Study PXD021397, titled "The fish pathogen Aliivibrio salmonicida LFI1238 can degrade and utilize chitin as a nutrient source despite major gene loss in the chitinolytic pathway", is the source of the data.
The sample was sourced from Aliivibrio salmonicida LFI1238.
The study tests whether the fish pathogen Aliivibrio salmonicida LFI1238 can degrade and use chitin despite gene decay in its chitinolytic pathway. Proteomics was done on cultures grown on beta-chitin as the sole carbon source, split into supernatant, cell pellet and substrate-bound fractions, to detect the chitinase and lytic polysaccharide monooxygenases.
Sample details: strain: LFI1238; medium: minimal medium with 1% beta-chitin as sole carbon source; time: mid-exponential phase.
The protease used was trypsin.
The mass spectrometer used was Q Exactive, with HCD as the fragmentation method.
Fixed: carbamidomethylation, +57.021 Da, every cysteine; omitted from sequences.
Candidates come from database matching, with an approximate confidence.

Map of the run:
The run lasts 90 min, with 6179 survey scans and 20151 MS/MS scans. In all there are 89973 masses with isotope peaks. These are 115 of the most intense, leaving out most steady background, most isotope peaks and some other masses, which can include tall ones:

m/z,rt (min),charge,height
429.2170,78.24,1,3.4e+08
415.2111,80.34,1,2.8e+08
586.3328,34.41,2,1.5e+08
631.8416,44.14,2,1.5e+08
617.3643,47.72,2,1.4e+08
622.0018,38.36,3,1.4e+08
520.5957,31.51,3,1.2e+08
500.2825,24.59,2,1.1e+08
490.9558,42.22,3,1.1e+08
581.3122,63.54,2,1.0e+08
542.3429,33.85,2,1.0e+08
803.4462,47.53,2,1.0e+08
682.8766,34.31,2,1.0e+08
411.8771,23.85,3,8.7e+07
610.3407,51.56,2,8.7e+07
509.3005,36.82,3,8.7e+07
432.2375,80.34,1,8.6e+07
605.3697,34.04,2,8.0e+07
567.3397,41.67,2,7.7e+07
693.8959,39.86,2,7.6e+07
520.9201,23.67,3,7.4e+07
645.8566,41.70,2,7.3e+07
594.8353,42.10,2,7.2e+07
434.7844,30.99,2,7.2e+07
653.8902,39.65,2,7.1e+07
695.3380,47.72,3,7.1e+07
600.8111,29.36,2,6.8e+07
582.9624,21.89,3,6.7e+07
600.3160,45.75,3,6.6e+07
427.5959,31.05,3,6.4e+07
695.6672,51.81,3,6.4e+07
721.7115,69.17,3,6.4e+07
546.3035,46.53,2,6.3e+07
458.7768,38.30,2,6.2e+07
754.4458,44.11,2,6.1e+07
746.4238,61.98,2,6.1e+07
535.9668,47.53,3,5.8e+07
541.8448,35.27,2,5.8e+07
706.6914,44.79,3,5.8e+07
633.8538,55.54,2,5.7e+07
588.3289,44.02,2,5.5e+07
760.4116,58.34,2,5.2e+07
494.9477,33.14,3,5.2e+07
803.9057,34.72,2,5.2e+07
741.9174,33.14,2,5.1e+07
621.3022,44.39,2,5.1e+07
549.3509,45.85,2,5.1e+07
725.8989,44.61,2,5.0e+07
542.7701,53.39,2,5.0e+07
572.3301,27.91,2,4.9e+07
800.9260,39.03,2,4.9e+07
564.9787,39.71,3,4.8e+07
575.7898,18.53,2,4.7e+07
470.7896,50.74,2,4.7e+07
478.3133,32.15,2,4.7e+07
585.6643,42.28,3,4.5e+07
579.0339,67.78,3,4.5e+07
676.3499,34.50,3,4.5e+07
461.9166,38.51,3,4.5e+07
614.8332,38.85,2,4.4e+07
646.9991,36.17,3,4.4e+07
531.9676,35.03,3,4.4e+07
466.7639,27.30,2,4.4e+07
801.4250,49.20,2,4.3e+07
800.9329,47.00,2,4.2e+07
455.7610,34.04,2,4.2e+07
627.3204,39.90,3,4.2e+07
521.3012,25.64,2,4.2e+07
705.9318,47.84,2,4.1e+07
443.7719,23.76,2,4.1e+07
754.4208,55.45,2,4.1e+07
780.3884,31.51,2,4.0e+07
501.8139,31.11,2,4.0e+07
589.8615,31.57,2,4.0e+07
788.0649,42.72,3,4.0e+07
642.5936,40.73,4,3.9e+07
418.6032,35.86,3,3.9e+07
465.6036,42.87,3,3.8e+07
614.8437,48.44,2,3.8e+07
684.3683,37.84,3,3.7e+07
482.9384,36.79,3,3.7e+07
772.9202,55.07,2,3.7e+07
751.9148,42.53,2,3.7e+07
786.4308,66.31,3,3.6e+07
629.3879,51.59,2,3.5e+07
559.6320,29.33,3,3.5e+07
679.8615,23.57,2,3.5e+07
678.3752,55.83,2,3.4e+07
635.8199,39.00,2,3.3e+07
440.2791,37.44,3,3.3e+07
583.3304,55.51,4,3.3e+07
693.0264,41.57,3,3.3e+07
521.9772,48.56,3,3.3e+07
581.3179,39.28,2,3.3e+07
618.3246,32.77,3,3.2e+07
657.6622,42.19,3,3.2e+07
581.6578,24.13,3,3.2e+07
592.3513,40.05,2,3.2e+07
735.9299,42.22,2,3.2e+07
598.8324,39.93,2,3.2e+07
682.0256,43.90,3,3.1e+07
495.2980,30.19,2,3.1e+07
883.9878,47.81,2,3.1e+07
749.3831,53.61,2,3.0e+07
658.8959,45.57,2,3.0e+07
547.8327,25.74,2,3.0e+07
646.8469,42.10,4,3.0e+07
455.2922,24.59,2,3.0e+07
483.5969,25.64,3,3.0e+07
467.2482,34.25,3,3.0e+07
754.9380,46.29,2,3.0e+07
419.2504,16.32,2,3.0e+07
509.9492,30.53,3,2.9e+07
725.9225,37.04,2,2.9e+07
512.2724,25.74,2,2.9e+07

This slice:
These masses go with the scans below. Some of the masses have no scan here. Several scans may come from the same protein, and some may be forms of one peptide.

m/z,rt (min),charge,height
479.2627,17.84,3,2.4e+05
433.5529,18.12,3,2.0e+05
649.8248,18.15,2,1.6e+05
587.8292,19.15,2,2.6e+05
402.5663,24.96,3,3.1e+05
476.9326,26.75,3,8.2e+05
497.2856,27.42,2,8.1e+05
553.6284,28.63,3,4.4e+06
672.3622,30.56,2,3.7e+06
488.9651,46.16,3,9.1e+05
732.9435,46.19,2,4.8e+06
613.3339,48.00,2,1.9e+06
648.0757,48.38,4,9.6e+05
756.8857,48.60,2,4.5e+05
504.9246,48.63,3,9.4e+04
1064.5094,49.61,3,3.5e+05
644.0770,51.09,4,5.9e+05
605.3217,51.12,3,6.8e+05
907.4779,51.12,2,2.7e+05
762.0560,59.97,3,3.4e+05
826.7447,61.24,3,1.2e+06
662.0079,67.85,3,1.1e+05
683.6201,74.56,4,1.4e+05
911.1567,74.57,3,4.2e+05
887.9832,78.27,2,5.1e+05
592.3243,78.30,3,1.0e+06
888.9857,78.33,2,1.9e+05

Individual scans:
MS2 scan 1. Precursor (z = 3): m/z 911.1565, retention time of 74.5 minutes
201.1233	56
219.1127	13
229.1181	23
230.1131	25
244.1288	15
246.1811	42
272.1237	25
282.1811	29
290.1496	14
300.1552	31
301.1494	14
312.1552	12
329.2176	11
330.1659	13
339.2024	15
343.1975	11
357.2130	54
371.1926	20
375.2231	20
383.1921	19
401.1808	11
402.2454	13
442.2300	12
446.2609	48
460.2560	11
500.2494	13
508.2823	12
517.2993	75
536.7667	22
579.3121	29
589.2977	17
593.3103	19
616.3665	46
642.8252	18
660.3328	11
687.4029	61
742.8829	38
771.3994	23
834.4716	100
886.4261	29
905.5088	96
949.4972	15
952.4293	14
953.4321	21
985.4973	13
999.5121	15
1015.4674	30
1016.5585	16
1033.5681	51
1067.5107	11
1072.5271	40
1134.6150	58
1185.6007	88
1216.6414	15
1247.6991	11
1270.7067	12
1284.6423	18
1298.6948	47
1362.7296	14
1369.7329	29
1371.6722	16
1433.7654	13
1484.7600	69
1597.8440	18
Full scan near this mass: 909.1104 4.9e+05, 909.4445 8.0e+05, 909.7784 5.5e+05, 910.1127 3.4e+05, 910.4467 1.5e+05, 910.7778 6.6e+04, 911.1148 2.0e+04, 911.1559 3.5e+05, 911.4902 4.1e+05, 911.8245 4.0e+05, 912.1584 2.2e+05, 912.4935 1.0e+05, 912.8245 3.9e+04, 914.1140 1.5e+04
Top hit: ISVGLEDSRDLIADLTQAFAVAAEVK 99%
Protein: Cystathionine gamma-synthase (O-succinylhomoserin (Thiol)-lyase) (metB, B6EMM7)
Interpreted peaks: y2 +VK at 246.1811, y3 +E at 375.2231, y4 +A at 446.2609, y5 +A at 517.2993, y6 +V at 616.3665, y7 +A at 687.4029, y8 +F at 834.4716, y9 +A at 905.5088, y10 +Q at 1033.5681, y11 +T at 1134.6150, y12 +L at 1247.6991, y13 +D at 1362.7296, y14 +A at 1433.7654, y23++ at 1216.6414, b2 +IS at 201.1233, b4 +VG at 357.2130, b10 at 1072.5271, b10++ at 536.7667, b11 +L at 1185.6007, b11++ at 593.3103, b12 +I at 1298.6948, b13 +A at 1369.7329, b14 +D at 1484.7600, b14++ at 742.8829, b15 +L at 1597.8440, b18++ +TQA at 949.4972, y10-H2O++ at 508.2823, b3-H2O at 282.1811, b4-H2O at 339.2024, a4 at 329.2176, a12 at 1270.7067, AF internal at 219.1127, DL internal at 229.1181, TQ internal at 230.1131, SVG internal at 244.1288, AAE internal at 272.1237, AFA internal at 290.1496, GLE internal at 300.1552, TQA internal at 301.1494, DLT-H2O internal at 312.1552, DLT internal at 330.1659, LTQ internal at 343.1975, VAAE internal at 371.1926

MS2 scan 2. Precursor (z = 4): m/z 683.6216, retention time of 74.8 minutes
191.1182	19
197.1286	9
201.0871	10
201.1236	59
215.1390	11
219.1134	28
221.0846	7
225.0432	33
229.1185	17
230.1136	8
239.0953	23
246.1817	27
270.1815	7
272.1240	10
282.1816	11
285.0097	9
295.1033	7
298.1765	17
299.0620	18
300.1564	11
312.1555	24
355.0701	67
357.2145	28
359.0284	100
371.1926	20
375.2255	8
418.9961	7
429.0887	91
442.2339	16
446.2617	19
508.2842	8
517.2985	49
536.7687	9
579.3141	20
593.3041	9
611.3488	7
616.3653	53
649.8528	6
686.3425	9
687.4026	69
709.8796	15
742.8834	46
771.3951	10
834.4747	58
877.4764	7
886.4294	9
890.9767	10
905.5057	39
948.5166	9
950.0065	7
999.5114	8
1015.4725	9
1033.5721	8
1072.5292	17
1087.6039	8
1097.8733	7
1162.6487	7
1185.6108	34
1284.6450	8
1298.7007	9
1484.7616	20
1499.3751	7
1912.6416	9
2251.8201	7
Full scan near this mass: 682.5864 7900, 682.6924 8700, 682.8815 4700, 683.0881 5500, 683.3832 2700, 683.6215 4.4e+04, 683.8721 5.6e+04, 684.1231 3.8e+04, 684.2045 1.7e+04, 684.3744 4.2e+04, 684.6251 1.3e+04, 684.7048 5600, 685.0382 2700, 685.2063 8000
Same neutral mass as scan 1, in a different charge state and at about the same time. Shared peaks include that scan's y3, y4, y5, y6, y7, y8, y9 and y10.
Top hit: ISVGLEDSRDLIADLTQAFAVAAEVK 99%
Protein: Cystathionine gamma-synthase (O-succinylhomoserin (Thiol)-lyase) (metB, B6EMM7)
Interpreted peaks: y2 +VK at 246.1817, y3 +E at 375.2255, y4 +A at 446.2617, y5 +A at 517.2985, y6 +V at 616.3653, y7 +A at 687.4026, y8 +F at 834.4747, y9 +A at 905.5057, y10 +Q at 1033.5721, b2 +IS at 201.1236, b4 +VG at 357.2145, b10 at 1072.5292, b10++ at 536.7687, b11 +L at 1185.6108, b11++ at 593.3041, b12 +I at 1298.7007, b12++ at 649.8528, b14 +AD at 1484.7616, b14++ at 742.8834, y10-H2O++ at 508.2842, b3-H2O at 282.1816, AF-CO internal at 191.1182, LT-H2O internal at 197.1286, AE internal at 201.0871, LT internal at 215.1390, AF internal at 219.1134, DL internal at 229.1185, TQ internal at 230.1136, VGL internal at 270.1815, AAE internal at 272.1240, GLE internal at 300.1564, VAAE internal at 371.1926

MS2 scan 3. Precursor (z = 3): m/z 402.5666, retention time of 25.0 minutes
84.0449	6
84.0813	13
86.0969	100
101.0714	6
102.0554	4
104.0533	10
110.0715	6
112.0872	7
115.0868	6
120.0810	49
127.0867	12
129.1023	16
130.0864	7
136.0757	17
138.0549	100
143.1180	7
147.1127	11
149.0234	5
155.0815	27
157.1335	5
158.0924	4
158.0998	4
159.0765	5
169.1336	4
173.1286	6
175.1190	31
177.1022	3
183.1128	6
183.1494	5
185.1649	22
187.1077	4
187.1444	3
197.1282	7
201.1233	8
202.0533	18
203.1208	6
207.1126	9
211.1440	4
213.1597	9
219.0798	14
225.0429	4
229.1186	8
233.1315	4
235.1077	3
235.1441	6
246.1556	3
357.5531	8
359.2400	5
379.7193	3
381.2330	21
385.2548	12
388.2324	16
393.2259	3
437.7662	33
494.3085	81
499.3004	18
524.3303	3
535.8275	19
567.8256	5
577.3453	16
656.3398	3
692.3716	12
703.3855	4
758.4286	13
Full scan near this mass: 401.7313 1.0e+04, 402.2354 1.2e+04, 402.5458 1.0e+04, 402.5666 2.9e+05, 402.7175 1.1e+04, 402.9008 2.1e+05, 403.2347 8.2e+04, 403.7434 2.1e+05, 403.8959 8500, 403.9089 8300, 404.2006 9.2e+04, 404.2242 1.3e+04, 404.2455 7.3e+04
Top hit: AM(ox)LVSFRPLR 99%
Protein: Exported protein (VSAL_I1830, B6ENM2)
Interpreted peaks: y1 +R at 175.1190, y3 +PL at 385.2548, y6++ +SFR at 388.2324, y7++ +V at 437.7662, y8++ +L at 494.3085, y9++ +M(ox) at 567.8256, b2 +AM(ox) at 219.0798, y1-NH3 at 158.0924, y4-NH3 at 524.3303, y6-NH3 at 758.4286, y6-NH3++ at 379.7193, y9-CH4SO++ at 535.8275, b2-CH4SO at 155.0815, precursor-CH4SO+++ at 381.2330, PL-CO internal at 183.1494, LV-CO internal at 185.1649, VS internal at 187.1077, SF-CO internal at 207.1126, PL internal at 211.1440, LV internal at 213.1597, SF internal at 235.1077, imm(L/I) at 86.0969, imm(M) at 104.0533, imm(R-NH3) at 112.0872, imm(F) at 120.0810

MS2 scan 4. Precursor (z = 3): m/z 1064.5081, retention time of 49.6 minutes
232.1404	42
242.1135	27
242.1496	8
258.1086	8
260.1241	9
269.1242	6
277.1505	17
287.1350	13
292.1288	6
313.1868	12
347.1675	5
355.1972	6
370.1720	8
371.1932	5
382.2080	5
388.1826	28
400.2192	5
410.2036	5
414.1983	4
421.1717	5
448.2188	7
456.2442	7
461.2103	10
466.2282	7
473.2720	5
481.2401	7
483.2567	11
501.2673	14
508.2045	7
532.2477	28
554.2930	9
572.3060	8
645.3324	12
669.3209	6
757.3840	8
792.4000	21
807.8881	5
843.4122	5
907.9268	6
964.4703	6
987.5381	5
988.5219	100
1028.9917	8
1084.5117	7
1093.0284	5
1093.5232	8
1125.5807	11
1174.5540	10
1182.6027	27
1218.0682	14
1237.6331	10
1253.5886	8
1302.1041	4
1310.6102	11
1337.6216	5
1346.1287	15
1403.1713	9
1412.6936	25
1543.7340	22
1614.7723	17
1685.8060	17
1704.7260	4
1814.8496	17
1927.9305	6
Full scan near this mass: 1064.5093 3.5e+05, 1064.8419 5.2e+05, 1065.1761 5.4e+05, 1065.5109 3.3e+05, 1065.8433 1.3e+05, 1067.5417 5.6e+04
Top hit: unidentified

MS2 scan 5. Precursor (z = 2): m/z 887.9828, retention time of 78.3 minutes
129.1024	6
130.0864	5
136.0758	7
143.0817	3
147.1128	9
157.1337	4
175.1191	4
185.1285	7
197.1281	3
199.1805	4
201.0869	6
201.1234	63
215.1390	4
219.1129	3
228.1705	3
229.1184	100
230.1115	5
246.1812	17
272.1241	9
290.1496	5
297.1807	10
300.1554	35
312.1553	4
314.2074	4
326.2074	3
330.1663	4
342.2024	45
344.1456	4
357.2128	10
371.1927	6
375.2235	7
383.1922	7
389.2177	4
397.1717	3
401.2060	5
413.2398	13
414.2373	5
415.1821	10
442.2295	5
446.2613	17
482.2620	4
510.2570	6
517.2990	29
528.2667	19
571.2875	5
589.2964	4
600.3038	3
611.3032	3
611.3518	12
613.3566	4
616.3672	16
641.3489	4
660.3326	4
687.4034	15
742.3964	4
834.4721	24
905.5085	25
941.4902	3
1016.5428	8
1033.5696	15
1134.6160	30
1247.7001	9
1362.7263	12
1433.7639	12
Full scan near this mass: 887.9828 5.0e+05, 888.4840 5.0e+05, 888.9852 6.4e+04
Compared with scan 1, this peptide measures about 956.50 Da lighter. Recurring here: that scan's y7, y8, y9, y10, y11, y12, y13 and y14. Moved by the same mass: scan 1's b12 to 342.2024 (b3 here), b13 to 413.2398 (b4 here), b14 to 528.2667 (b5 here), b15 to 641.3489 (b6 here).
Top hit: DLIADLTQAFAVAAEVK 99%
Protein: Cystathionine gamma-synthase (O-succinylhomoserin (Thiol)-lyase) (metB, B6EMM7)
Interpreted peaks: y1 +K at 147.1128, y2 +V at 246.1812, y3 +E at 375.2235, y4 +A at 446.2613, y5 +A at 517.2990, y6 +V at 616.3672, y7 +A at 687.4034, y8 +F at 834.4721, y9 +A at 905.5085, y10 +Q at 1033.5696, y11 +T at 1134.6160, y12 +L at 1247.7001, y13 +D at 1362.7263, y14 +A at 1433.7639, b2 +DL at 229.1184, b3 +I at 342.2024, b4 +A at 413.2398, b5 +D at 528.2667, b6 +L at 641.3489, b7 +T at 742.3964, b9 +QA at 941.4902, y1-H2O at 129.1024, y1-NH3 at 130.0864, y2-H2O at 228.1705, y3-H2O at 357.2128, y10-NH3 at 1016.5428, b5-H2O at 510.2570, a2 at 201.1234, a3 at 314.2074, a6 at 613.3566, AA internal at 143.0817, IA-CO internal at 157.1337, IA internal at 185.1285, LT-H2O internal at 197.1281, AE internal at 201.0869, LT internal at 215.1390, AF internal at 219.1129, TQ internal at 230.1115, AAE internal at 272.1241, AFA internal at 290.1496, IAD internal at 300.1554, DLT-H2O internal at 312.1553, DLT internal at 330.1663, VAAE internal at 371.1927, AFAV internal at 389.2177, ADLT internal at 401.2060, LTQA internal at 414.2373

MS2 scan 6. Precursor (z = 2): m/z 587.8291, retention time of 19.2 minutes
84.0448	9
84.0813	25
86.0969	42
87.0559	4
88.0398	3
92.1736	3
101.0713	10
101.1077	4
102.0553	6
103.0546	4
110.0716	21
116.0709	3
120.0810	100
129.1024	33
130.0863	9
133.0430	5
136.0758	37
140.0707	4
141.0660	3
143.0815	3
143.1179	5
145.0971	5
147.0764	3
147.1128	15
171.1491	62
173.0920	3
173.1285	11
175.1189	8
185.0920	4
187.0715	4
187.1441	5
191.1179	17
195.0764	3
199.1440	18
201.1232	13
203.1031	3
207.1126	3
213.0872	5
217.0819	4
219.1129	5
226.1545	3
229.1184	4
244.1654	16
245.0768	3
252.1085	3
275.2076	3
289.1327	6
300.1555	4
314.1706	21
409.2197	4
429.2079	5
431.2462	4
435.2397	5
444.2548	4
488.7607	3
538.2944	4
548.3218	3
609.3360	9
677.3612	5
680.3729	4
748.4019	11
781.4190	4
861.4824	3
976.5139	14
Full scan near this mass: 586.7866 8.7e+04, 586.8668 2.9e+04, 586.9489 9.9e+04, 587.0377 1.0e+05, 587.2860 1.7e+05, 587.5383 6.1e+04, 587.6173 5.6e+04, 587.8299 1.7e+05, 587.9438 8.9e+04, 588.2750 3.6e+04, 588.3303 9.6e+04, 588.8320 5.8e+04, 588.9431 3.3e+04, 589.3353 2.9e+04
Top hit: VVDIAEICKK 99%
Protein: Cystathionine gamma-synthase (O-succinylhomoserin (Thiol)-lyase) (metB, B6EMM7)
Interpreted peaks: y1 +K at 147.1128, y2 +K at 275.2076, y3 +C at 435.2397, y4 +I at 548.3218, y5 +E at 677.3612, y6 +A at 748.4019, y7 +I at 861.4824, y7++ at 431.2462, y8 +D at 976.5139, y8++ at 488.7607, y9++ +V at 538.2944, b2 +VV at 199.1440, b3 +D at 314.1706, y1-H2O at 129.1024, y1-NH3 at 130.0863, a2 at 171.1491, DIA internal at 300.1555, imm(E-H2O) at 84.0448, imm(K-NH3) at 84.0813, imm(L/I) at 86.0969, imm(D) at 88.0398, imm(K) at 101.1077, imm(E) at 102.0553, imm(C(cam)) at 133.0430
Likely co-fragmented peptide: KNADPDSSYTASLYAR (3+, m/z 586.95): y1 at 175.1189, y3 at 409.2197, b4 at 429.2079, y5 at 609.3360, y6 at 680.3729, y7 at 781.4190

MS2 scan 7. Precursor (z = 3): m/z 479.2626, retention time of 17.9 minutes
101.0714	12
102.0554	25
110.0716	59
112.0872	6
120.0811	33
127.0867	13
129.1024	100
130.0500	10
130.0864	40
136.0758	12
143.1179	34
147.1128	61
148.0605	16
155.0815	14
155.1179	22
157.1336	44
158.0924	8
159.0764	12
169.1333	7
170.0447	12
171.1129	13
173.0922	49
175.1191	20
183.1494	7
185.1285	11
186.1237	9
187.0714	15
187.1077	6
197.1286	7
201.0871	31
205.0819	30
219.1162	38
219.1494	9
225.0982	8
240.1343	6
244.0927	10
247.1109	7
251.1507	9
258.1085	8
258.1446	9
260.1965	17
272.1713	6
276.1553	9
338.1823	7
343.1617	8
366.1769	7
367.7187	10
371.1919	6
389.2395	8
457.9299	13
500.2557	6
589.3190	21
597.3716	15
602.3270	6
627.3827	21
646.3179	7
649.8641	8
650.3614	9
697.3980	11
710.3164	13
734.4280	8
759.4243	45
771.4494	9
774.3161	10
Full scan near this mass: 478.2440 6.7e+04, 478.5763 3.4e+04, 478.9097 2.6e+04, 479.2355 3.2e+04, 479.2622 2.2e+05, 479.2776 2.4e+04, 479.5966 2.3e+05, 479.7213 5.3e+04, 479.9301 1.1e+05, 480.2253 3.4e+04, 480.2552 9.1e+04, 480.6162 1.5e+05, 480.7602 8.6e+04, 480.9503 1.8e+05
Top hit: M(ox)VNEVLHSHLLK 90%
Protein: NADPH-dependent 7-cyano-7-deazaguanine reductase (queF, B6EGG7)
Interpreted peaks: y1 +K at 147.1128, y2 +L at 260.1965, y5 +SHL at 597.3716, y6 +H at 734.4280, y6++ at 367.7187, b2 +M(ox)V at 247.1109, y1-H2O at 129.1024, y1-NH3 at 130.0864, a2 at 219.1162, precursor-CH4SO+++ at 457.9299, LHS internal at 338.1823, VNE internal at 343.1617, imm(E) at 102.0554, imm(H) at 110.0716

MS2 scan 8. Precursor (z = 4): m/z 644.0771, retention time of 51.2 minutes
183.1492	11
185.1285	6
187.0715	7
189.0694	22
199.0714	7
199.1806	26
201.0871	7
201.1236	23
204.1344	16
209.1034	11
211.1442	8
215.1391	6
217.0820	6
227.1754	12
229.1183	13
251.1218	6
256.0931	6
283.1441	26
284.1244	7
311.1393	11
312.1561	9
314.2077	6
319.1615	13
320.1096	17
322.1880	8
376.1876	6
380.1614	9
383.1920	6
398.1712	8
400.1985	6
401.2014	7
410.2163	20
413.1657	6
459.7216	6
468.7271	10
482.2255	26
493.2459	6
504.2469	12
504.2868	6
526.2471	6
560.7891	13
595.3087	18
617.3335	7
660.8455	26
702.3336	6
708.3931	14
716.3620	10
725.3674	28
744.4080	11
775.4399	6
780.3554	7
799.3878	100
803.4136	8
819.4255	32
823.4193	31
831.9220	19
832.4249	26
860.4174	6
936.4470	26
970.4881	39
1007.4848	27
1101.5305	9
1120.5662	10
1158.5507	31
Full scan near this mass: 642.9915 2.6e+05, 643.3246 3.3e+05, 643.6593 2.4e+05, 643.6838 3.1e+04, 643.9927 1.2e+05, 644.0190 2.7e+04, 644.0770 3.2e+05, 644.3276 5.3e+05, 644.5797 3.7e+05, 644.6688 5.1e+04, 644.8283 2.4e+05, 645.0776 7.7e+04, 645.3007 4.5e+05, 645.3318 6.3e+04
Top hit: YFSLAESLGGVESLIAHPGTMTHR 99%
Protein: Cystathionine gamma-synthase (O-succinylhomoserin (Thiol)-lyase) (metB, B6EMM7)
Interpreted peaks: y6 at 702.3336, y7 +P at 799.3878, y7++ at 400.1985, y8 +H at 936.4470, y8++ at 468.7271, y9 +A at 1007.4848, y9++ at 504.2469, y10 +I at 1120.5662, y10++ at 560.7891, y11++ +L at 617.3335, y12++ +S at 660.8455, y13++ +E at 725.3674, y15++ +GV at 803.4136, y16++ +G at 831.9220, b2 +YF at 311.1393, b3 +S at 398.1712, y8-H2O++ at 459.7216, y13-H2O++ at 716.3620, b3-H2O at 380.1614, b4-H2O at 493.2459, b7-H2O at 780.3554, a2 at 283.1441, LA internal at 185.1285, ES-H2O internal at 199.0714, LI-CO internal at 199.1806, AE internal at 201.0871, SL internal at 201.1236, AH internal at 209.1034, ES internal at 217.0820, LI internal at 227.1754, VE internal at 229.1183, SLI internal at 314.2077, IAH internal at 322.1880, SLAE internal at 401.2014, y16++ 13C at 832.4249

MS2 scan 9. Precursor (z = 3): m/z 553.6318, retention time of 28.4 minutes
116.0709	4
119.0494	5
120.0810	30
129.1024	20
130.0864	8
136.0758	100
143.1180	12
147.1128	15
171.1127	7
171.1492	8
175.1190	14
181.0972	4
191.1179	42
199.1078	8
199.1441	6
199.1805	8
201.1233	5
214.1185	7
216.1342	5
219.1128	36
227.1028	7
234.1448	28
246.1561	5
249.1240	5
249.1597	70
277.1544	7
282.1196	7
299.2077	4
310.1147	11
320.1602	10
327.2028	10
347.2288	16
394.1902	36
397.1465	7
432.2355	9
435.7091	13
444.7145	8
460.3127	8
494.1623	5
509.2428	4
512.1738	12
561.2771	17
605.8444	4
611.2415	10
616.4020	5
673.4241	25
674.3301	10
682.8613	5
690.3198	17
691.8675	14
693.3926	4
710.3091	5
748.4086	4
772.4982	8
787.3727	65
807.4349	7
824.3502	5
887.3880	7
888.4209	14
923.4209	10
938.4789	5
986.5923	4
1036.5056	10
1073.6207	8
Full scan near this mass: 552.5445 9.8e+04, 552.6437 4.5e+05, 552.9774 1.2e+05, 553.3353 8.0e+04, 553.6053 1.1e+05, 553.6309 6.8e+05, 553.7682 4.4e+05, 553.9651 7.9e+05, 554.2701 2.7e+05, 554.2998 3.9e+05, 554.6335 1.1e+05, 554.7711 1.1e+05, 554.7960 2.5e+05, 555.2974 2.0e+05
Top hit: YIN(deam)GHSDVVGGVIISK 95%
Protein: Cystathionine gamma-synthase (O-succinylhomoserin (Thiol)-lyase) (metB, B6EMM7)
Interpreted peaks: y1 +K at 147.1128, y2 +S at 234.1448, y3 +I at 347.2288, y4 +I at 460.3127, y6 +GV at 616.4020, y7 +G at 673.4241, y8 +V at 772.4982, y10 +DV at 986.5923, y11 +S at 1073.6207, y12++ +H at 605.8444, y14++ +N(deam)G at 691.8675, y15++ +I at 748.4086, b2 +YI at 277.1544, b8 at 887.3880, y1-H2O at 129.1024, y1-NH3 at 130.0864, y2-H2O at 216.1342, y14-H2O++ at 682.8613, a2 at 249.1597, VGG internal at 214.1185, GHS internal at 282.1196, N(deam)GH internal at 310.1147, GGVI internal at 327.2028, N(deam)GHS internal at 397.1465, imm(Y) at 136.0758

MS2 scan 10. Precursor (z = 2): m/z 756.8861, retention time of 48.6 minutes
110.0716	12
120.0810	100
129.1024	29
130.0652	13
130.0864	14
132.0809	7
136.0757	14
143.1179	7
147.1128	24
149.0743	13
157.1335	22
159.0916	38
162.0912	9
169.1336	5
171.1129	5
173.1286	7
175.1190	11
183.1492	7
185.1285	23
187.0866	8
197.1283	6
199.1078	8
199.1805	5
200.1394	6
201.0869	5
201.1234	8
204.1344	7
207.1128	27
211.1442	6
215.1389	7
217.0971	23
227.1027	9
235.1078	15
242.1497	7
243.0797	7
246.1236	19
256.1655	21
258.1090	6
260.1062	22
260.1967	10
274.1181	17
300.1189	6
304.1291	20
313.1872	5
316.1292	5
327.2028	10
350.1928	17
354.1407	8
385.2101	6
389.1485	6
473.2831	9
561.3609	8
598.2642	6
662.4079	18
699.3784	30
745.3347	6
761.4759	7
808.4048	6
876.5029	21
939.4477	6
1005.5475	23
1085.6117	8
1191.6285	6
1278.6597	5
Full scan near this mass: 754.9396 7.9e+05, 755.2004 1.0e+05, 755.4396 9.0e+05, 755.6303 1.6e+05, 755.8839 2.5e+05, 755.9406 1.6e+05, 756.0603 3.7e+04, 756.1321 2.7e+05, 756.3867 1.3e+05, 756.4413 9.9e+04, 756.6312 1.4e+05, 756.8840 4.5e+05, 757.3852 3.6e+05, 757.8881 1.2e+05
Top hit: FSSWEDVTSTLIK 99%
Protein: NADPH-dependent 7-cyano-7-deazaguanine reductase (queF, B6EGG7)
Interpreted peaks: y1 +K at 147.1128, y2 +I at 260.1967, y5 +STL at 561.3609, y6 +T at 662.4079, y7 +V at 761.4759, y8 +D at 876.5029, y9 +E at 1005.5475, y10 +W at 1191.6285, y11 +S at 1278.6597, b2 +FS at 235.1078, y1-H2O at 129.1024, y1-NH3 at 130.0864, b2-H2O at 217.0971, b3-H2O at 304.1291, a2 at 207.1128, VT-CO internal at 173.1286, TL-H2O internal at 197.1283, VT internal at 201.1234, TL internal at 215.1389, SW-CO internal at 246.1236, SW internal at 274.1181, WE internal at 316.1292, imm(F) at 120.0810, imm(W) at 159.0916

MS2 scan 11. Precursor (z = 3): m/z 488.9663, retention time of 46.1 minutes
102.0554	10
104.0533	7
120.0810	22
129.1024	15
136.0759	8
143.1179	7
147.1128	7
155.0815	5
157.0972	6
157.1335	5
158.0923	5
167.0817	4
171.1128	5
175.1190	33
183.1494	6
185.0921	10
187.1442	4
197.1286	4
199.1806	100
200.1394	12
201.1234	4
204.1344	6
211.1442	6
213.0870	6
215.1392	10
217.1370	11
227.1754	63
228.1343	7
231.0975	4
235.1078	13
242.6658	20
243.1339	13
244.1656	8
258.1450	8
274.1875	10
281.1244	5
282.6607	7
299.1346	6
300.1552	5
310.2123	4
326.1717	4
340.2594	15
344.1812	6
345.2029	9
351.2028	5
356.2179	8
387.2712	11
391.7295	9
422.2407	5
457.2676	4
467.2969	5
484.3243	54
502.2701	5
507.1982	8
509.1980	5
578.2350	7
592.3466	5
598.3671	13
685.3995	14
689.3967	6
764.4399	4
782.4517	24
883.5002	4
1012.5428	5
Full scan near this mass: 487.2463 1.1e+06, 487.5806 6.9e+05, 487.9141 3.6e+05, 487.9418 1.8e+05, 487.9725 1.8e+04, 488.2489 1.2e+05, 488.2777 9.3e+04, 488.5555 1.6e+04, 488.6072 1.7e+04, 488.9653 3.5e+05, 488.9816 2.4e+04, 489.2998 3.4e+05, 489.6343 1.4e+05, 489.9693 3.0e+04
Top hit: LILLETPSNPLVR 99%
Protein: Cystathionine gamma-synthase (O-succinylhomoserin (Thiol)-lyase) (metB, B6EMM7)
Interpreted peaks: y1 +R at 175.1190, y2 +V at 274.1875, y3 +L at 387.2712, y4 +P at 484.3243, y4++ at 242.6658, y5 +N at 598.3671, y6 +S at 685.3995, y7 +P at 782.4517, y7++ at 391.7295, y8 +T at 883.5002, y9 +E at 1012.5428, b2 +LI at 227.1754, b3 +L at 340.2594, y1-NH3 at 158.0923, y4-NH3 at 467.2969, y7-H2O at 764.4399, a2 at 199.1806, PS-CO internal at 157.0972, PS-H2O internal at 167.0817, PL-CO internal at 183.1494, PS internal at 185.0921, PL internal at 211.1442, ET-H2O internal at 213.0870, LE-CO internal at 215.1392, ET internal at 231.0975, LE internal at 243.1339, PSN-H2O internal at 281.1244, PSN internal at 299.1346, PLV internal at 310.2123, LET-H2O internal at 326.1717, LET internal at 344.1812, LLE internal at 356.2179, LLET internal at 457.2676, imm(E) at 102.0554

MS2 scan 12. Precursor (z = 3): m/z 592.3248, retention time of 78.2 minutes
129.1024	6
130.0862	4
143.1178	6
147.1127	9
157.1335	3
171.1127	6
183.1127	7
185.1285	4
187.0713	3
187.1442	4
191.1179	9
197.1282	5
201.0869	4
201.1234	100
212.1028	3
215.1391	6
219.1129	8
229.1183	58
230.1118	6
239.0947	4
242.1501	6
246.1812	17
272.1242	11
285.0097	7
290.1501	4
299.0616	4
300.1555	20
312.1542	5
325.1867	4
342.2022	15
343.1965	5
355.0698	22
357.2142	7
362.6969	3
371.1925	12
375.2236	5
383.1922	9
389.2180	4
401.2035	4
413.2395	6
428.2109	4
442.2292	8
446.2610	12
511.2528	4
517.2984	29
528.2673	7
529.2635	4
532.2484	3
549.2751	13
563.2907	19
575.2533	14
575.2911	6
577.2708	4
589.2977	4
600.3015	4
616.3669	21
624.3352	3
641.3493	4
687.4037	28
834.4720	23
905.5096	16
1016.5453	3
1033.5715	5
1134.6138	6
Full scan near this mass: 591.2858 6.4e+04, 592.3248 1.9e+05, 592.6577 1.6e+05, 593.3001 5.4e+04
The same neutral mass as scan 5, at another charge and at about the same time. Recurring here: scan 5's y4, y5, y6, y7, y8, y9, y10 and y11.
Top hit: DLIADLTQAFAVAAEVK 99%
Protein: Cystathionine gamma-synthase (O-succinylhomoserin (Thiol)-lyase) (metB, B6EMM7)
Interpreted peaks: y1 +K at 147.1127, y2 +V at 246.1812, y3 +E at 375.2236, y4 +A at 446.2610, y5 +A at 517.2984, y6 +V at 616.3669, y7 +A at 687.4037, y8 +F at 834.4720, y9 +A at 905.5096, y10 +Q at 1033.5715, y11 +T at 1134.6138, b2 +DL at 229.1183, b3 +I at 342.2022, b4 +A at 413.2395, b5 +D at 528.2673, b6 +L at 641.3493, y1-H2O at 129.1024, y1-NH3 at 130.0862, y3-H2O at 357.2142, y10-NH3 at 1016.5453, a2 at 201.1234, AV-CO internal at 143.1178, IA-CO internal at 157.1335, AV internal at 171.1127, IA internal at 185.1285, AD internal at 187.0713, LT-CO internal at 187.1442, AF-CO internal at 191.1179, LT-H2O internal at 197.1282, AE internal at 201.0869, TQ-H2O internal at 212.1028, LT internal at 215.1391, AF internal at 219.1129, TQ internal at 230.1118, AVA internal at 242.1501, AAE internal at 272.1242, AFA internal at 290.1501, IAD internal at 300.1555, LTQ-H2O internal at 325.1867, LTQ internal at 343.1965, VAAE internal at 371.1925, AFAV internal at 389.2180, ADLT internal at 401.2035

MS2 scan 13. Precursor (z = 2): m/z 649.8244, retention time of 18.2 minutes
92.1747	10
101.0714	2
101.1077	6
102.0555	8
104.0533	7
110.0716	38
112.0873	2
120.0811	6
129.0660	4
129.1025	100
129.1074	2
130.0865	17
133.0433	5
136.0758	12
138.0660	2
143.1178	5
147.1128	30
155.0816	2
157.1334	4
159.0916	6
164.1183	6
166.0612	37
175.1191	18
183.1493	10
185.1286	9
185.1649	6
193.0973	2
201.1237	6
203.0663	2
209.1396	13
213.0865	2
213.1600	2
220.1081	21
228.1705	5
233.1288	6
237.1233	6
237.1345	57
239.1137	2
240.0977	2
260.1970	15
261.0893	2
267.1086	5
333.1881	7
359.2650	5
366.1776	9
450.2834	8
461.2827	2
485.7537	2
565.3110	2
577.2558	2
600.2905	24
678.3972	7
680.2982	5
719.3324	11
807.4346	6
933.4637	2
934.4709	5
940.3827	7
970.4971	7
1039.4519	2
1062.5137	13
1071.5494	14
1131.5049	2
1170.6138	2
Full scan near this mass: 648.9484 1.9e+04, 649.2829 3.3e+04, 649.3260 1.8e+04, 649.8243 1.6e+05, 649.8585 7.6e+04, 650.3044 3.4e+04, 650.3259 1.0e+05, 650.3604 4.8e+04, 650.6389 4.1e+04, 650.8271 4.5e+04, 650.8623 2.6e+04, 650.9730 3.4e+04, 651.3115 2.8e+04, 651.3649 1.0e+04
Top hit: VHEENAMEVLK 99%
Protein: Cystathionine gamma-synthase (O-succinylhomoserin (Thiol)-lyase) (metB, B6EMM7)
Interpreted peaks: y1 +K at 147.1128, y2 +L at 260.1970, y3 +V at 359.2650, y8 at 933.4637, y9 +E at 1062.5137, y10++ +H at 600.2905, b2 +VH at 237.1345, b3 +E at 366.1776, b6 +ENA at 680.2982, b8 +ME at 940.3827, b9 +V at 1039.4519, y1-H2O at 129.1025, y1-NH3 at 130.0865, a2 at 209.1396, imm(K) at 101.1077, imm(E) at 102.0555, imm(M) at 104.0533, imm(H) at 110.0716
Likely co-fragmented peptide: KVTYEIDFKR (2+, m/z 649.86): y1 at 175.1191, b2 at 228.1705, y3 at 450.2834, y4 at 565.3110, y5 at 678.3972, y6 at 807.4346, y7 at 970.4971, y8 at 1071.5494, y9 at 1170.6138

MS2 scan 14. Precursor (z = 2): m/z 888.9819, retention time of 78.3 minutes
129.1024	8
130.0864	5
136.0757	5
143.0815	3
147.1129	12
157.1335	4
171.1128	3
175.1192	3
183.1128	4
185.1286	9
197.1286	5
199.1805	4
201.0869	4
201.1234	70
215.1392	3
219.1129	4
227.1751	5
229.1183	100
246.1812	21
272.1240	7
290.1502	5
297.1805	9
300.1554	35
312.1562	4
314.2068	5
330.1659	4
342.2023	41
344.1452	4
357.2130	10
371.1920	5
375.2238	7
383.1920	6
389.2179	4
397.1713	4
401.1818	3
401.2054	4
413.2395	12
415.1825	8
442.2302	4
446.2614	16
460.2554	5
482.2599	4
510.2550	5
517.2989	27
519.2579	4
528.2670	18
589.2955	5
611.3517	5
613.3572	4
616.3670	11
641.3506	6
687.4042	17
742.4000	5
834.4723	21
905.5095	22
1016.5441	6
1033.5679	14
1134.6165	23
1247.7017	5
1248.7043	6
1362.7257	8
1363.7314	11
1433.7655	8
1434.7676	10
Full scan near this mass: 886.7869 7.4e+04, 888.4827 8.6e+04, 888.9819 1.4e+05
Top hit: DLIADLTQAFAVAAEVK via the M+2 peak 90%
Protein: Cystathionine gamma-synthase (O-succinylhomoserin (Thiol)-lyase) (metB, B6EMM7)
Interpreted peaks: y1 +K at 147.1129, y2 +V at 246.1812, y3 +E at 375.2238, y4 +A at 446.2614, y5 +A at 517.2989, y6 +V at 616.3670, y7 +A at 687.4042, y8 +F at 834.4723, y9 +A at 905.5095, y10 +Q at 1033.5679, y11 +T at 1134.6165, y12 +L at 1247.7017, y13 +D at 1362.7257, y14 +A at 1433.7655, b2 +DL at 229.1183, b3 +I at 342.2023, b4 +A at 413.2395, b5 +D at 528.2670, b6 +L at 641.3506, b7 +T at 742.4000, y1-H2O at 129.1024, y1-NH3 at 130.0864, y3-H2O at 357.2130, y10-NH3 at 1016.5441, b5-H2O at 510.2550, a2 at 201.1234, a3 at 314.2068, a6 at 613.3572, AA internal at 143.0815, IA-CO internal at 157.1335, AV internal at 171.1128, IA internal at 185.1286, LT-H2O internal at 197.1286, LI-CO internal at 199.1805, AE internal at 201.0869, LT internal at 215.1392, AF internal at 219.1129, LI internal at 227.1751, AAE internal at 272.1240, AFA internal at 290.1502, IAD internal at 300.1554, DLT-H2O internal at 312.1562, DLT internal at 330.1659, VAAE internal at 371.1920, AFAV internal at 389.2179, ADLT internal at 401.2054, y12 13C at 1248.7043, y13 13C at 1363.7314, y14 13C at 1434.7676

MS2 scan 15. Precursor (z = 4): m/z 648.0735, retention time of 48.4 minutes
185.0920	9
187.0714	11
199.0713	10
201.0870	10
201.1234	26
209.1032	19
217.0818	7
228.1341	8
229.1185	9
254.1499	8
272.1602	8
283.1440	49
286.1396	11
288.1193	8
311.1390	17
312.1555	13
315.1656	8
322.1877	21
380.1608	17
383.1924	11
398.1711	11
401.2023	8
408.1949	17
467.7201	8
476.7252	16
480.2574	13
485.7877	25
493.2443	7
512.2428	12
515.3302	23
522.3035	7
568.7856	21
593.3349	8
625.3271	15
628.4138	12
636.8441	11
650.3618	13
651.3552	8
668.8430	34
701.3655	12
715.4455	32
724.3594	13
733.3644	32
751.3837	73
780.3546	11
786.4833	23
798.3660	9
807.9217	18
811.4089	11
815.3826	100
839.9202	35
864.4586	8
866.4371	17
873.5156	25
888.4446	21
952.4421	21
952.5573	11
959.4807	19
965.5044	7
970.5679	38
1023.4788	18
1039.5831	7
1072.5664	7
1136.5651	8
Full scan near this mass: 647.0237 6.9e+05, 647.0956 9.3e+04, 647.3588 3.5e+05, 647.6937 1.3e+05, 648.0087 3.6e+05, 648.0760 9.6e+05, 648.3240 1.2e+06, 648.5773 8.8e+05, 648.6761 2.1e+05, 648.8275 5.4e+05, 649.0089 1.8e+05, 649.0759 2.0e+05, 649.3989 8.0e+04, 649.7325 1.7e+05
Relative to scan 8, this peptide measures about 15.99 Da heavier. The peaks in common include that scan's b2 and b3. Shifted by that mass, divided by the ion's charge: that scan's y7 to 815.3826, y7++ to 408.1949, y8 to 952.4421, y8++ to 476.7252, y9 to 1023.4788.
Top hit: YFSLAESLGGVESLIAHPGTM(ox)THR 99%
Protein: Cystathionine gamma-synthase (O-succinylhomoserin (Thiol)-lyase) (metB, B6EMM7)
Interpreted peaks: y7 at 815.3826, y7++ at 408.1949, y8 +H at 952.4421, y8++ at 476.7252, y9 +A at 1023.4788, y9++ at 512.2428, y10 +I at 1136.5651, y10++ at 568.7856, y11++ +L at 625.3271, y12++ +S at 668.8430, y13++ +E at 733.3644, y15++ +GV at 811.4089, y16++ +G at 839.9202, b2 +YF at 311.1390, b3 +S at 398.1711, b7 at 798.3660, y7-CH4SO at 751.3837, y8-CH4SO at 888.4446, y8-H2O++ at 467.7201, y9-CH4SO at 959.4807, y10-CH4SO at 1072.5664, y12-CH4SO++ at 636.8441, y13-CH4SO++ at 701.3655, y13-H2O++ at 724.3594, y16-CH4SO++ at 807.9217, b3-H2O at 380.1608, b4-H2O at 493.2443, b7-H2O at 780.3546, a2 at 283.1440, ES-H2O internal at 199.0713, AE internal at 201.0870, SL internal at 201.1234, AH internal at 209.1032, ES internal at 217.0818, LGG internal at 228.1341, VE internal at 229.1185, SLA-H2O internal at 254.1499, SLA internal at 272.1602, GVE internal at 286.1396, AES internal at 288.1193, SLGG internal at 315.1656, IAH internal at 322.1877, SLAE internal at 401.2023

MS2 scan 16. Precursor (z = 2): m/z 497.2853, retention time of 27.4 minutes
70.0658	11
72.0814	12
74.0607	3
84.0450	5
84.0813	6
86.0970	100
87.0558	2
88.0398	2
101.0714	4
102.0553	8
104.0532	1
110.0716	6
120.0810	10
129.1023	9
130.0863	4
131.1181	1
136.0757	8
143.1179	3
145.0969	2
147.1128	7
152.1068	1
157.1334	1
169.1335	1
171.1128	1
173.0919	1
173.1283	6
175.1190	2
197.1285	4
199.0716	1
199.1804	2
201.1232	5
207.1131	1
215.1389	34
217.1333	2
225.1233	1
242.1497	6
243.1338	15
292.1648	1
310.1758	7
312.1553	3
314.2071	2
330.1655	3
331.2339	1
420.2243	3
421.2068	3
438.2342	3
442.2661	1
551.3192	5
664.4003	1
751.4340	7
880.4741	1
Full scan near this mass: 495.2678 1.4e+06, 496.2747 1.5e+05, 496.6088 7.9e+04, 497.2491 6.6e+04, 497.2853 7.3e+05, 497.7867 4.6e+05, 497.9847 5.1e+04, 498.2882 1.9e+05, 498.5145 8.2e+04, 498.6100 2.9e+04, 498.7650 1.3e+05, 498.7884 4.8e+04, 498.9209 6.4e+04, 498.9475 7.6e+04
Top hit: LESILQYK 99%
Protein: Exported protein (VSAL_I1830, B6ENM2)
Interpreted peaks: y1 +K at 147.1128, y2 +Y at 310.1758, y3 +Q at 438.2342, y4 +L at 551.3192, y5 +I at 664.4003, y6 +S at 751.4340, y7 +E at 880.4741, b2 +LE at 243.1338, b3 +S at 330.1655, y1-H2O at 129.1023, y1-NH3 at 130.0863, y2-H2O at 292.1648, y3-H2O at 420.2243, y3-NH3 at 421.2068, b2-H2O at 225.1233, b3-H2O at 312.1553, a2 at 215.1389, SI-CO internal at 173.1283, SI internal at 201.1232, LQ internal at 242.1497, SIL internal at 314.2071, SILQ internal at 442.2661, imm(E-H2O) at 84.0450, imm(K-NH3) at 84.0813, imm(L/I) at 86.0970, imm(Q) at 101.0714, imm(E) at 102.0553, imm(Y) at 136.0757

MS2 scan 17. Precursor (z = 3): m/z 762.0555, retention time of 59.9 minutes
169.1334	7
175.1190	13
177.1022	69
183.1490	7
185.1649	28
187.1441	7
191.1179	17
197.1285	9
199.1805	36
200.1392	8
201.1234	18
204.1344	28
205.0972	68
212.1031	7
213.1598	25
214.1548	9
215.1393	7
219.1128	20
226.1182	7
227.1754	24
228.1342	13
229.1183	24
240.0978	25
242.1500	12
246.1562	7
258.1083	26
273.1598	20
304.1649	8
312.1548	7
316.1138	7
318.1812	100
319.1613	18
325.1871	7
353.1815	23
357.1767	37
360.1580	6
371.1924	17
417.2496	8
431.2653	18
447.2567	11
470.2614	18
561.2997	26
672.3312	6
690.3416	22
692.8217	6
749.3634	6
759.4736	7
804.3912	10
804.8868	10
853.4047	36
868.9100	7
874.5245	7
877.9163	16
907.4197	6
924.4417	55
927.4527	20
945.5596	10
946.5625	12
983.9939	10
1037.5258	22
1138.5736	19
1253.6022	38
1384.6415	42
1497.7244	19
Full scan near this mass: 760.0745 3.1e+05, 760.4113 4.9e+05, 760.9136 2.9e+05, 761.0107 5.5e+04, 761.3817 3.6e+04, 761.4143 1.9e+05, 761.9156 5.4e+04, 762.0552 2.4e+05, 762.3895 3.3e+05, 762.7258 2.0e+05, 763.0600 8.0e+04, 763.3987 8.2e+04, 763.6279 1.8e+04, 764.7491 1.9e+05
Top hit: GFIIVEQLMDTIAYENKDGK 99%
Protein: Histidine kinase/HSP90-like ATPase domain-containing protein (VSAL_II0326, B6EQV2)
Interpreted peaks: y2 +GK at 204.1344, y3 +D at 319.1613, y4 +K at 447.2567, y5 +N at 561.2997, y6 +E at 690.3416, y7 +Y at 853.4047, y8 +A at 924.4417, y9 +I at 1037.5258, y10 +T at 1138.5736, y11 +D at 1253.6022, y12 +M at 1384.6415, y12++ at 692.8217, y13 +L at 1497.7244, y13++ at 749.3634, y15++ +EQ at 877.9163, y16++ +V at 927.4527, y17++ +I at 983.9939, b2 +GF at 205.0972, b3 +I at 318.1812, b4 +I at 431.2653, y6-H2O at 672.3312, y8-NH3 at 907.4197, y14-H2O++ at 804.3912, y14-NH3++ at 804.8868, y15-H2O++ at 868.9100, a2 at 177.1022, IV-CO internal at 185.1649, TI-CO internal at 187.1441, TI-H2O internal at 197.1285, II-CO internal at 199.1805, VE-CO internal at 201.1234, IV internal at 213.1598, QL-CO internal at 214.1548, TI internal at 215.1393, II internal at 227.1754, VE internal at 229.1183, EQ-H2O internal at 240.0978, QL internal at 242.1500, EQ internal at 258.1083, EQL-H2O internal at 353.1815, VEQ internal at 357.1767, LMD internal at 360.1580, EQL internal at 371.1924, IVEQ internal at 470.2614

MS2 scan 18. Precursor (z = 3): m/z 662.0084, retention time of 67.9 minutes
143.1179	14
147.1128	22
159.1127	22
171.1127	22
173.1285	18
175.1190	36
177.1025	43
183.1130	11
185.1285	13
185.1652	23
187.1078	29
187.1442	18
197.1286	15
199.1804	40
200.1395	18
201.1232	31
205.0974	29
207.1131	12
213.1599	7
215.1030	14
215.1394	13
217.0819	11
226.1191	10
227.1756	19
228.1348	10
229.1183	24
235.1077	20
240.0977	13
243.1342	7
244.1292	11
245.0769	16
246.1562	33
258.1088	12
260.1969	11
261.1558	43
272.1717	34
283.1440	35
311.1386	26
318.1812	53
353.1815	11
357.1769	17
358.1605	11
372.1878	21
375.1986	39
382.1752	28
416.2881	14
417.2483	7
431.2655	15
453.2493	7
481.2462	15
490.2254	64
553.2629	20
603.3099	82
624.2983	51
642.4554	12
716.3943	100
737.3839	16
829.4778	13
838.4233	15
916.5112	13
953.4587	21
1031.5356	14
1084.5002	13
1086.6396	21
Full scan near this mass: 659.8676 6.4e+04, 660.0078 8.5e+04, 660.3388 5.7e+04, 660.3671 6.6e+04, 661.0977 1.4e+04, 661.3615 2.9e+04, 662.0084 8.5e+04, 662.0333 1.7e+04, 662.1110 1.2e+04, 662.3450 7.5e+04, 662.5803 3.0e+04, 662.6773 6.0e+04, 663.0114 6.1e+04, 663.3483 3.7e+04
Against scan 17, the neutral mass is about 300.14 Da lighter. The peaks in common include that scan's b2, b3 and b4. Moved by the same mass: that scan's y4 to 147.1128 (y1 here), y5 to 261.1558 (y2 here), y7 to 553.2629 (y4 here), y8 to 624.2983 (y5 here), y9 to 737.3839 (y6 here).
Top hit: GFIIVEQLMDTIAYENK 99%
Protein: Histidine kinase/HSP90-like ATPase domain-containing protein (VSAL_II0326, B6EQV2)
Interpreted peaks: y1 +K at 147.1128, y2 +N at 261.1558, y4 +YE at 553.2629, y5 +A at 624.2983, y6 +I at 737.3839, y7 +T at 838.4233, y8 +D at 953.4587, y9 +M at 1084.5002, b2 +GF at 205.0974, b3 +I at 318.1812, b4 +I at 431.2655, y2-NH3 at 244.1292, y3-H2O at 372.1878, a2 at 177.1025, VEQ internal at 357.1769

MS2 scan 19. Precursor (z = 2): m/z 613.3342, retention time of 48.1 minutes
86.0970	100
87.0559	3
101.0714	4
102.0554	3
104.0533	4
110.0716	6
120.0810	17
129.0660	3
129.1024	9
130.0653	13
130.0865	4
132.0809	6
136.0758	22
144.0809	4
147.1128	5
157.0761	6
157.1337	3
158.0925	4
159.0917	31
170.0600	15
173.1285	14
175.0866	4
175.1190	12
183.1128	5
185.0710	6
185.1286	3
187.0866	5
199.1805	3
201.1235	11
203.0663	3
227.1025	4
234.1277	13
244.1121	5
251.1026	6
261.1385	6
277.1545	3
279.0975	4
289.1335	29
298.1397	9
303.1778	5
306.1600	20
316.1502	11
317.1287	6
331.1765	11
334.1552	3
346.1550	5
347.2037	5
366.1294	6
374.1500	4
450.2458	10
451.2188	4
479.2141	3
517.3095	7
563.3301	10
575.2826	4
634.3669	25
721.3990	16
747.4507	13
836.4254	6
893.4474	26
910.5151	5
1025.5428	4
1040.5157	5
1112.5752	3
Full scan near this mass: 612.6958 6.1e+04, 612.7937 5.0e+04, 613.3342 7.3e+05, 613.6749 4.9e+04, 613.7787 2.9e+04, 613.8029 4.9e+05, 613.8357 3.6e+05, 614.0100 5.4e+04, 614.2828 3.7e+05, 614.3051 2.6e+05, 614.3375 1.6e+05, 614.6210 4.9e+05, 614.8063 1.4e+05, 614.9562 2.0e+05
Top hit: LSDYLAIFGAR 99%
Protein: Exported protein (VSAL_I1830, B6ENM2)
Interpreted peaks: y1 +R at 175.1190, y3 +GA at 303.1778, y4 +F at 450.2458, y5 +I at 563.3301, y6 +A at 634.3669, y7 +L at 747.4507, y8 +Y at 910.5151, y9 +D at 1025.5428, y10 +S at 1112.5752, b2 +LS at 201.1235, b3 +D at 316.1502, b4 +Y at 479.2141, y1-NH3 at 158.0925, b2-H2O at 183.1128, b3-H2O at 298.1397, a2 at 173.1285, a4 at 451.2188, GA-CO internal at 101.0714, GA internal at 129.0660, LA-CO internal at 157.1337, LA internal at 185.1286, SD internal at 203.0663, DY-CO internal at 251.1026, YL internal at 277.1545, DY internal at 279.0975, SDY internal at 366.1294, imm(L/I) at 86.0970, imm(F) at 120.0810, imm(Y) at 136.0758

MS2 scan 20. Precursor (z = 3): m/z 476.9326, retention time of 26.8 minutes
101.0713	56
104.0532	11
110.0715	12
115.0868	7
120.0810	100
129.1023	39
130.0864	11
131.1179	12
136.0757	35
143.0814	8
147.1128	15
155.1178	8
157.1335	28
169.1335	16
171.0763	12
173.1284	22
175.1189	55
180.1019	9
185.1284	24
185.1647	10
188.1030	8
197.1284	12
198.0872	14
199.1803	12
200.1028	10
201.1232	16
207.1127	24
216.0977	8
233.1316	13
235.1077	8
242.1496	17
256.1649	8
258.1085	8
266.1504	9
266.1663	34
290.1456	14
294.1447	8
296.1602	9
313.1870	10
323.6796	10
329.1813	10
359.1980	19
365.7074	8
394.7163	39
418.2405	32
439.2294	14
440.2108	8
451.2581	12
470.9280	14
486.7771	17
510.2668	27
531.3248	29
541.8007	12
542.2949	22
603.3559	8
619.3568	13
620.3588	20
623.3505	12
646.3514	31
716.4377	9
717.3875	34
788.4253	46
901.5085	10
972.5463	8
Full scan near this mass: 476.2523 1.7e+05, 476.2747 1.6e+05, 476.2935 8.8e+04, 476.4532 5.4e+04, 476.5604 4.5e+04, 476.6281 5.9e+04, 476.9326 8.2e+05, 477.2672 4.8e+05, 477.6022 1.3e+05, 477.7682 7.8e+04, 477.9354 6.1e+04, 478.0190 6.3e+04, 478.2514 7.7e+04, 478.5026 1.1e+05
Top hit: QSLQALAADIKDR 99%
Protein: Exported protein (VSAL_I1830, B6ENM2)
Interpreted peaks: y1 +R at 175.1189, y2 +D at 290.1456, y3 +K at 418.2405, y4 +I at 531.3248, y4++ at 266.1663, y5 +D at 646.3514, y5++ at 323.6796, y6 +A at 717.3875, y6++ at 359.1980, y7 +A at 788.4253, y7++ at 394.7163, y8 +L at 901.5085, y8++ at 451.2581, y9 +A at 972.5463, y9++ at 486.7771, b2 +QS at 216.0977, b3 +L at 329.1813, y10-H2O++ at 541.8007, y10-NH3++ at 542.2949, b2-H2O at 198.0872, b4-H2O at 439.2294, b4-NH3 at 440.2108, b5-H2O at 510.2668, b6-H2O at 623.3505, a1 at 101.0713, a2 at 188.1030, precursor-H2O+++ at 470.9280, AA-CO internal at 115.0868, AA internal at 143.0814, AL-CO internal at 157.1335, SL-CO internal at 173.1284, AL internal at 185.1284, QA internal at 200.1028, SL internal at 201.1232, LQ internal at 242.1496, ALA internal at 256.1649, AAD internal at 258.1085, LQA internal at 313.1870

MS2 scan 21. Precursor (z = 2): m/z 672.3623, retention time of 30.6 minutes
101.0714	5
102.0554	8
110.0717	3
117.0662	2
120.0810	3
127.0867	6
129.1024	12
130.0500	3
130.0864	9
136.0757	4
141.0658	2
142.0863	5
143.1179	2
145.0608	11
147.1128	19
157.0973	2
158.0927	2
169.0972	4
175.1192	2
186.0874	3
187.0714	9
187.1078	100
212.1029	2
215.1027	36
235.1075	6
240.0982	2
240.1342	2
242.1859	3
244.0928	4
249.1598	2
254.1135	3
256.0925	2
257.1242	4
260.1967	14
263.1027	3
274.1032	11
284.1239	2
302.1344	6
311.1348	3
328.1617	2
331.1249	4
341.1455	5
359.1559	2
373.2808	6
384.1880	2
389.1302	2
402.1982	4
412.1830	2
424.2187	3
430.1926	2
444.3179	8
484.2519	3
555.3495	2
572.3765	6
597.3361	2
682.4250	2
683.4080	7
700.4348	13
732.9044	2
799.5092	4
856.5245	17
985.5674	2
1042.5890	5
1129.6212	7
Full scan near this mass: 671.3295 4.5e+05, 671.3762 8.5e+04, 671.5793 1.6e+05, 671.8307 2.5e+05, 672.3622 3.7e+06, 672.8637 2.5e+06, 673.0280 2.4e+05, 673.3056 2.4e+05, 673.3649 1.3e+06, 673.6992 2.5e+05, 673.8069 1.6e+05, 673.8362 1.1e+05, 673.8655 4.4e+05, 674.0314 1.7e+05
Top hit: unidentified

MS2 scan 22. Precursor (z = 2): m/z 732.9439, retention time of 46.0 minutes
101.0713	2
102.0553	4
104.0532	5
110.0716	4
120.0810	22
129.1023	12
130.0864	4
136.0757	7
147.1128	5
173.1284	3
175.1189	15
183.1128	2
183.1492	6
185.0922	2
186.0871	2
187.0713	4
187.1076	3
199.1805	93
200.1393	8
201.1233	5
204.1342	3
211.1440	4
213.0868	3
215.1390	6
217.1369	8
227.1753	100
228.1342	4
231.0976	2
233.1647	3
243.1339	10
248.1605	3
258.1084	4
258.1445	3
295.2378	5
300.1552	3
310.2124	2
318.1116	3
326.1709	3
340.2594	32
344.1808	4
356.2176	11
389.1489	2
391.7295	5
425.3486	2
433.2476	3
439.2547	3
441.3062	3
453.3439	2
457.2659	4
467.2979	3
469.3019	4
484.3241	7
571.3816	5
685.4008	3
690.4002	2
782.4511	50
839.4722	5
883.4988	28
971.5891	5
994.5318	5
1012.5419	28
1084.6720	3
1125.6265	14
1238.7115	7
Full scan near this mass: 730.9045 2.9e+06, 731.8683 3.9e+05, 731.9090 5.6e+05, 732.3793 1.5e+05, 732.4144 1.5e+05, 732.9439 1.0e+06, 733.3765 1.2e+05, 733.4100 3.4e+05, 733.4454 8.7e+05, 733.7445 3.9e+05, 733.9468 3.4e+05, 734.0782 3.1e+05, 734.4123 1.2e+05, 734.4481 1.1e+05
The same neutral mass as scan 11, in a different charge state and at about the same time. Recurring here: that scan's b3, y1, y4, y6, y7, y7++, y8 and y9.
Top hit: LILLETPSNPLVR 99%
Protein: Cystathionine gamma-synthase (O-succinylhomoserin (Thiol)-lyase) (metB, B6EMM7)
Interpreted peaks: y1 +R at 175.1189, y4 +PLV at 484.3241, y6 +SN at 685.4008, y7 +P at 782.4511, y7++ at 391.7295, y8 +T at 883.4988, y9 +E at 1012.5419, y10 +L at 1125.6265, y11 +L at 1238.7115, b2 +LI at 227.1753, b3 +L at 340.2594, b4 +L at 453.3439, y4-NH3 at 467.2979, y8-H2O++ at 433.2476, y9-H2O at 994.5318, a2 at 199.1805, a4 at 425.3486, PL-CO internal at 183.1492, PS internal at 185.0922, PL internal at 211.1440, ET-H2O internal at 213.0868, LE-CO internal at 215.1390, ET internal at 231.0976, LE internal at 243.1339, PLV internal at 310.2124, LET-H2O internal at 326.1709, LET internal at 344.1808, LLE internal at 356.2176, LLET internal at 457.2659, ILLE internal at 469.3019, imm(E) at 102.0553

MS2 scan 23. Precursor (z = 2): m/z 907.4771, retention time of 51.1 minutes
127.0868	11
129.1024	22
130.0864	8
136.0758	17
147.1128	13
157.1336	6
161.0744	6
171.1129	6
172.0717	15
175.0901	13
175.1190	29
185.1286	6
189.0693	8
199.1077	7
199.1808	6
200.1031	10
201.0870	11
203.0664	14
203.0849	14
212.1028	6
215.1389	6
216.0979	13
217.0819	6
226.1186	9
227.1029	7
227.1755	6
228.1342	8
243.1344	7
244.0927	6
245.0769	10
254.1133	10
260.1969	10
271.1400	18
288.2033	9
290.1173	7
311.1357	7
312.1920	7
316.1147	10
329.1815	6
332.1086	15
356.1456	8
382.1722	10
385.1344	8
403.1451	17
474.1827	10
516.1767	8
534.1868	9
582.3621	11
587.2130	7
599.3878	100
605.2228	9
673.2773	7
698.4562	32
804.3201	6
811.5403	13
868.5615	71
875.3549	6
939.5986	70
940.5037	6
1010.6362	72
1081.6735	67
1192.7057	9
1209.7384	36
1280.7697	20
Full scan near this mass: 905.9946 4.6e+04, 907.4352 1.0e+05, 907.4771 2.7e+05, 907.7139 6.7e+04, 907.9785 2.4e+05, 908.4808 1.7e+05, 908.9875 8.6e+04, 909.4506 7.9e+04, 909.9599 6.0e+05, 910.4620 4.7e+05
Top hit: AMSDEAQAAAGLVPTLLR 99%
Protein: Cystathionine gamma-synthase (O-succinylhomoserin (Thiol)-lyase) (metB, B6EMM7)
Interpreted peaks: y1 +R at 175.1190, y2 +L at 288.2033, y5 +PTL at 599.3878, y6 +V at 698.4562, y7 +L at 811.5403, y8 +G at 868.5615, y9 +A at 939.5986, y10 +A at 1010.6362, y11 +A at 1081.6735, y12 +Q at 1209.7384, y13 +A at 1280.7697, b2 +AM at 203.0849, b3 +S at 290.1173, b5 +DE at 534.1868, b6 +A at 605.2228, b8 +QA at 804.3201, b9 +A at 875.3549, y5-NH3 at 582.3621, y12-NH3 at 1192.7057, b5-H2O at 516.1767, b6-H2O at 587.2130, a2 at 175.0901, GL internal at 171.1129, PT internal at 199.1077, LL-CO internal at 199.1808, AQ internal at 200.1031, EA internal at 201.0870, SD internal at 203.0664, TL internal at 215.1389, DE-CO internal at 217.0819, LL internal at 227.1755, DE internal at 245.0769, AQA internal at 271.1400, PTL internal at 312.1920, DEA internal at 316.1147, SDE internal at 332.1086, SDEA internal at 403.1451

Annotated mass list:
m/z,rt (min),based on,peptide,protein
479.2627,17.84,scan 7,M(ox)VNEVLHSHLLK,queF
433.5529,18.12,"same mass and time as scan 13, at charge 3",VHEENAMEVLK,metB
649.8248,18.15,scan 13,VHEENAMEVLK,metB
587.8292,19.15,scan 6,VVDIAEICKK,metB
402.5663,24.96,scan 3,AM(ox)LVSFRPLR,Exported protein (B6ENM2)
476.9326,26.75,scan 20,QSLQALAADIKDR,Exported protein (B6ENM2)
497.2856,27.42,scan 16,LESILQYK,Exported protein (B6ENM2)
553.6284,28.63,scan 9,YIN(deam)GHSDVVGGVIISK,metB
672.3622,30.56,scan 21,unassigned,-
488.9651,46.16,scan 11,LILLETPSNPLVR,metB
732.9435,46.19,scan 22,LILLETPSNPLVR,metB
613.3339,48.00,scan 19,LSDYLAIFGAR,Exported protein (B6ENM2)
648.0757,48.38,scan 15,YFSLAESLGGVESLIAHPGTM(ox)THR,metB
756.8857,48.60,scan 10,FSSWEDVTSTLIK,queF
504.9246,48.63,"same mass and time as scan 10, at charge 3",FSSWEDVTSTLIK,queF
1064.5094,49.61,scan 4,unassigned,-
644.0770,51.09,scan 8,YFSLAESLGGVESLIAHPGTMTHR,metB
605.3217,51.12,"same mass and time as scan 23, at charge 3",AMSDEAQAAAGLVPTLLR,metB
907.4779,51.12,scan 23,AMSDEAQAAAGLVPTLLR,metB
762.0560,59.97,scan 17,GFIIVEQLMDTIAYENKDGK,Histidine kinase/HSP90-like ATPase domain-containing protein (B6EQV2)
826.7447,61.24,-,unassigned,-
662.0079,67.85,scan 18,GFIIVEQLMDTIAYENK,Histidine kinase/HSP90-like ATPase domain-containing protein (B6EQV2)
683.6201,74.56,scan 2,ISVGLEDSRDLIADLTQAFAVAAEVK,metB
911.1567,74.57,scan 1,ISVGLEDSRDLIADLTQAFAVAAEVK,metB
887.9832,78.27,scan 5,DLIADLTQAFAVAAEVK,metB
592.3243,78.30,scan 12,DLIADLTQAFAVAAEVK,metB
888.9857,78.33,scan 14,DLIADLTQAFAVAAEVK via the M+2 peak,metB

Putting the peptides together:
- Scans 1, 2, 5, 6, 8, 9, 11, 12, 13, 14, 15, 22 and 23: 8 peptides of Cystathionine gamma-synthase (O-succinylhomoserin (Thiol)-lyase) (metB, B6EMM7). These scans cover residues 141-163, 200-215, 255-265 and 321-388 of its 388 residues.
- Scans 3, 16, 19 and 20: 4 peptides of Exported protein (VSAL_I1830, B6ENM2). These scans cover residues 44-51, 71-83, 142-152 and 337-346 of its 383 residues.
- Scans 7 and 10: 2 peptides of NADPH-dependent 7-cyano-7-deazaguanine reductase (queF, B6EGG7). These scans cover residues 104-116 and 174-185 of its 281 residues.
- Scans 17 and 18: 2 peptides of Histidine kinase/HSP90-like ATPase domain-containing protein (VSAL_II0326, B6EQV2). These scans cover residues 117-136 of its 146 residues.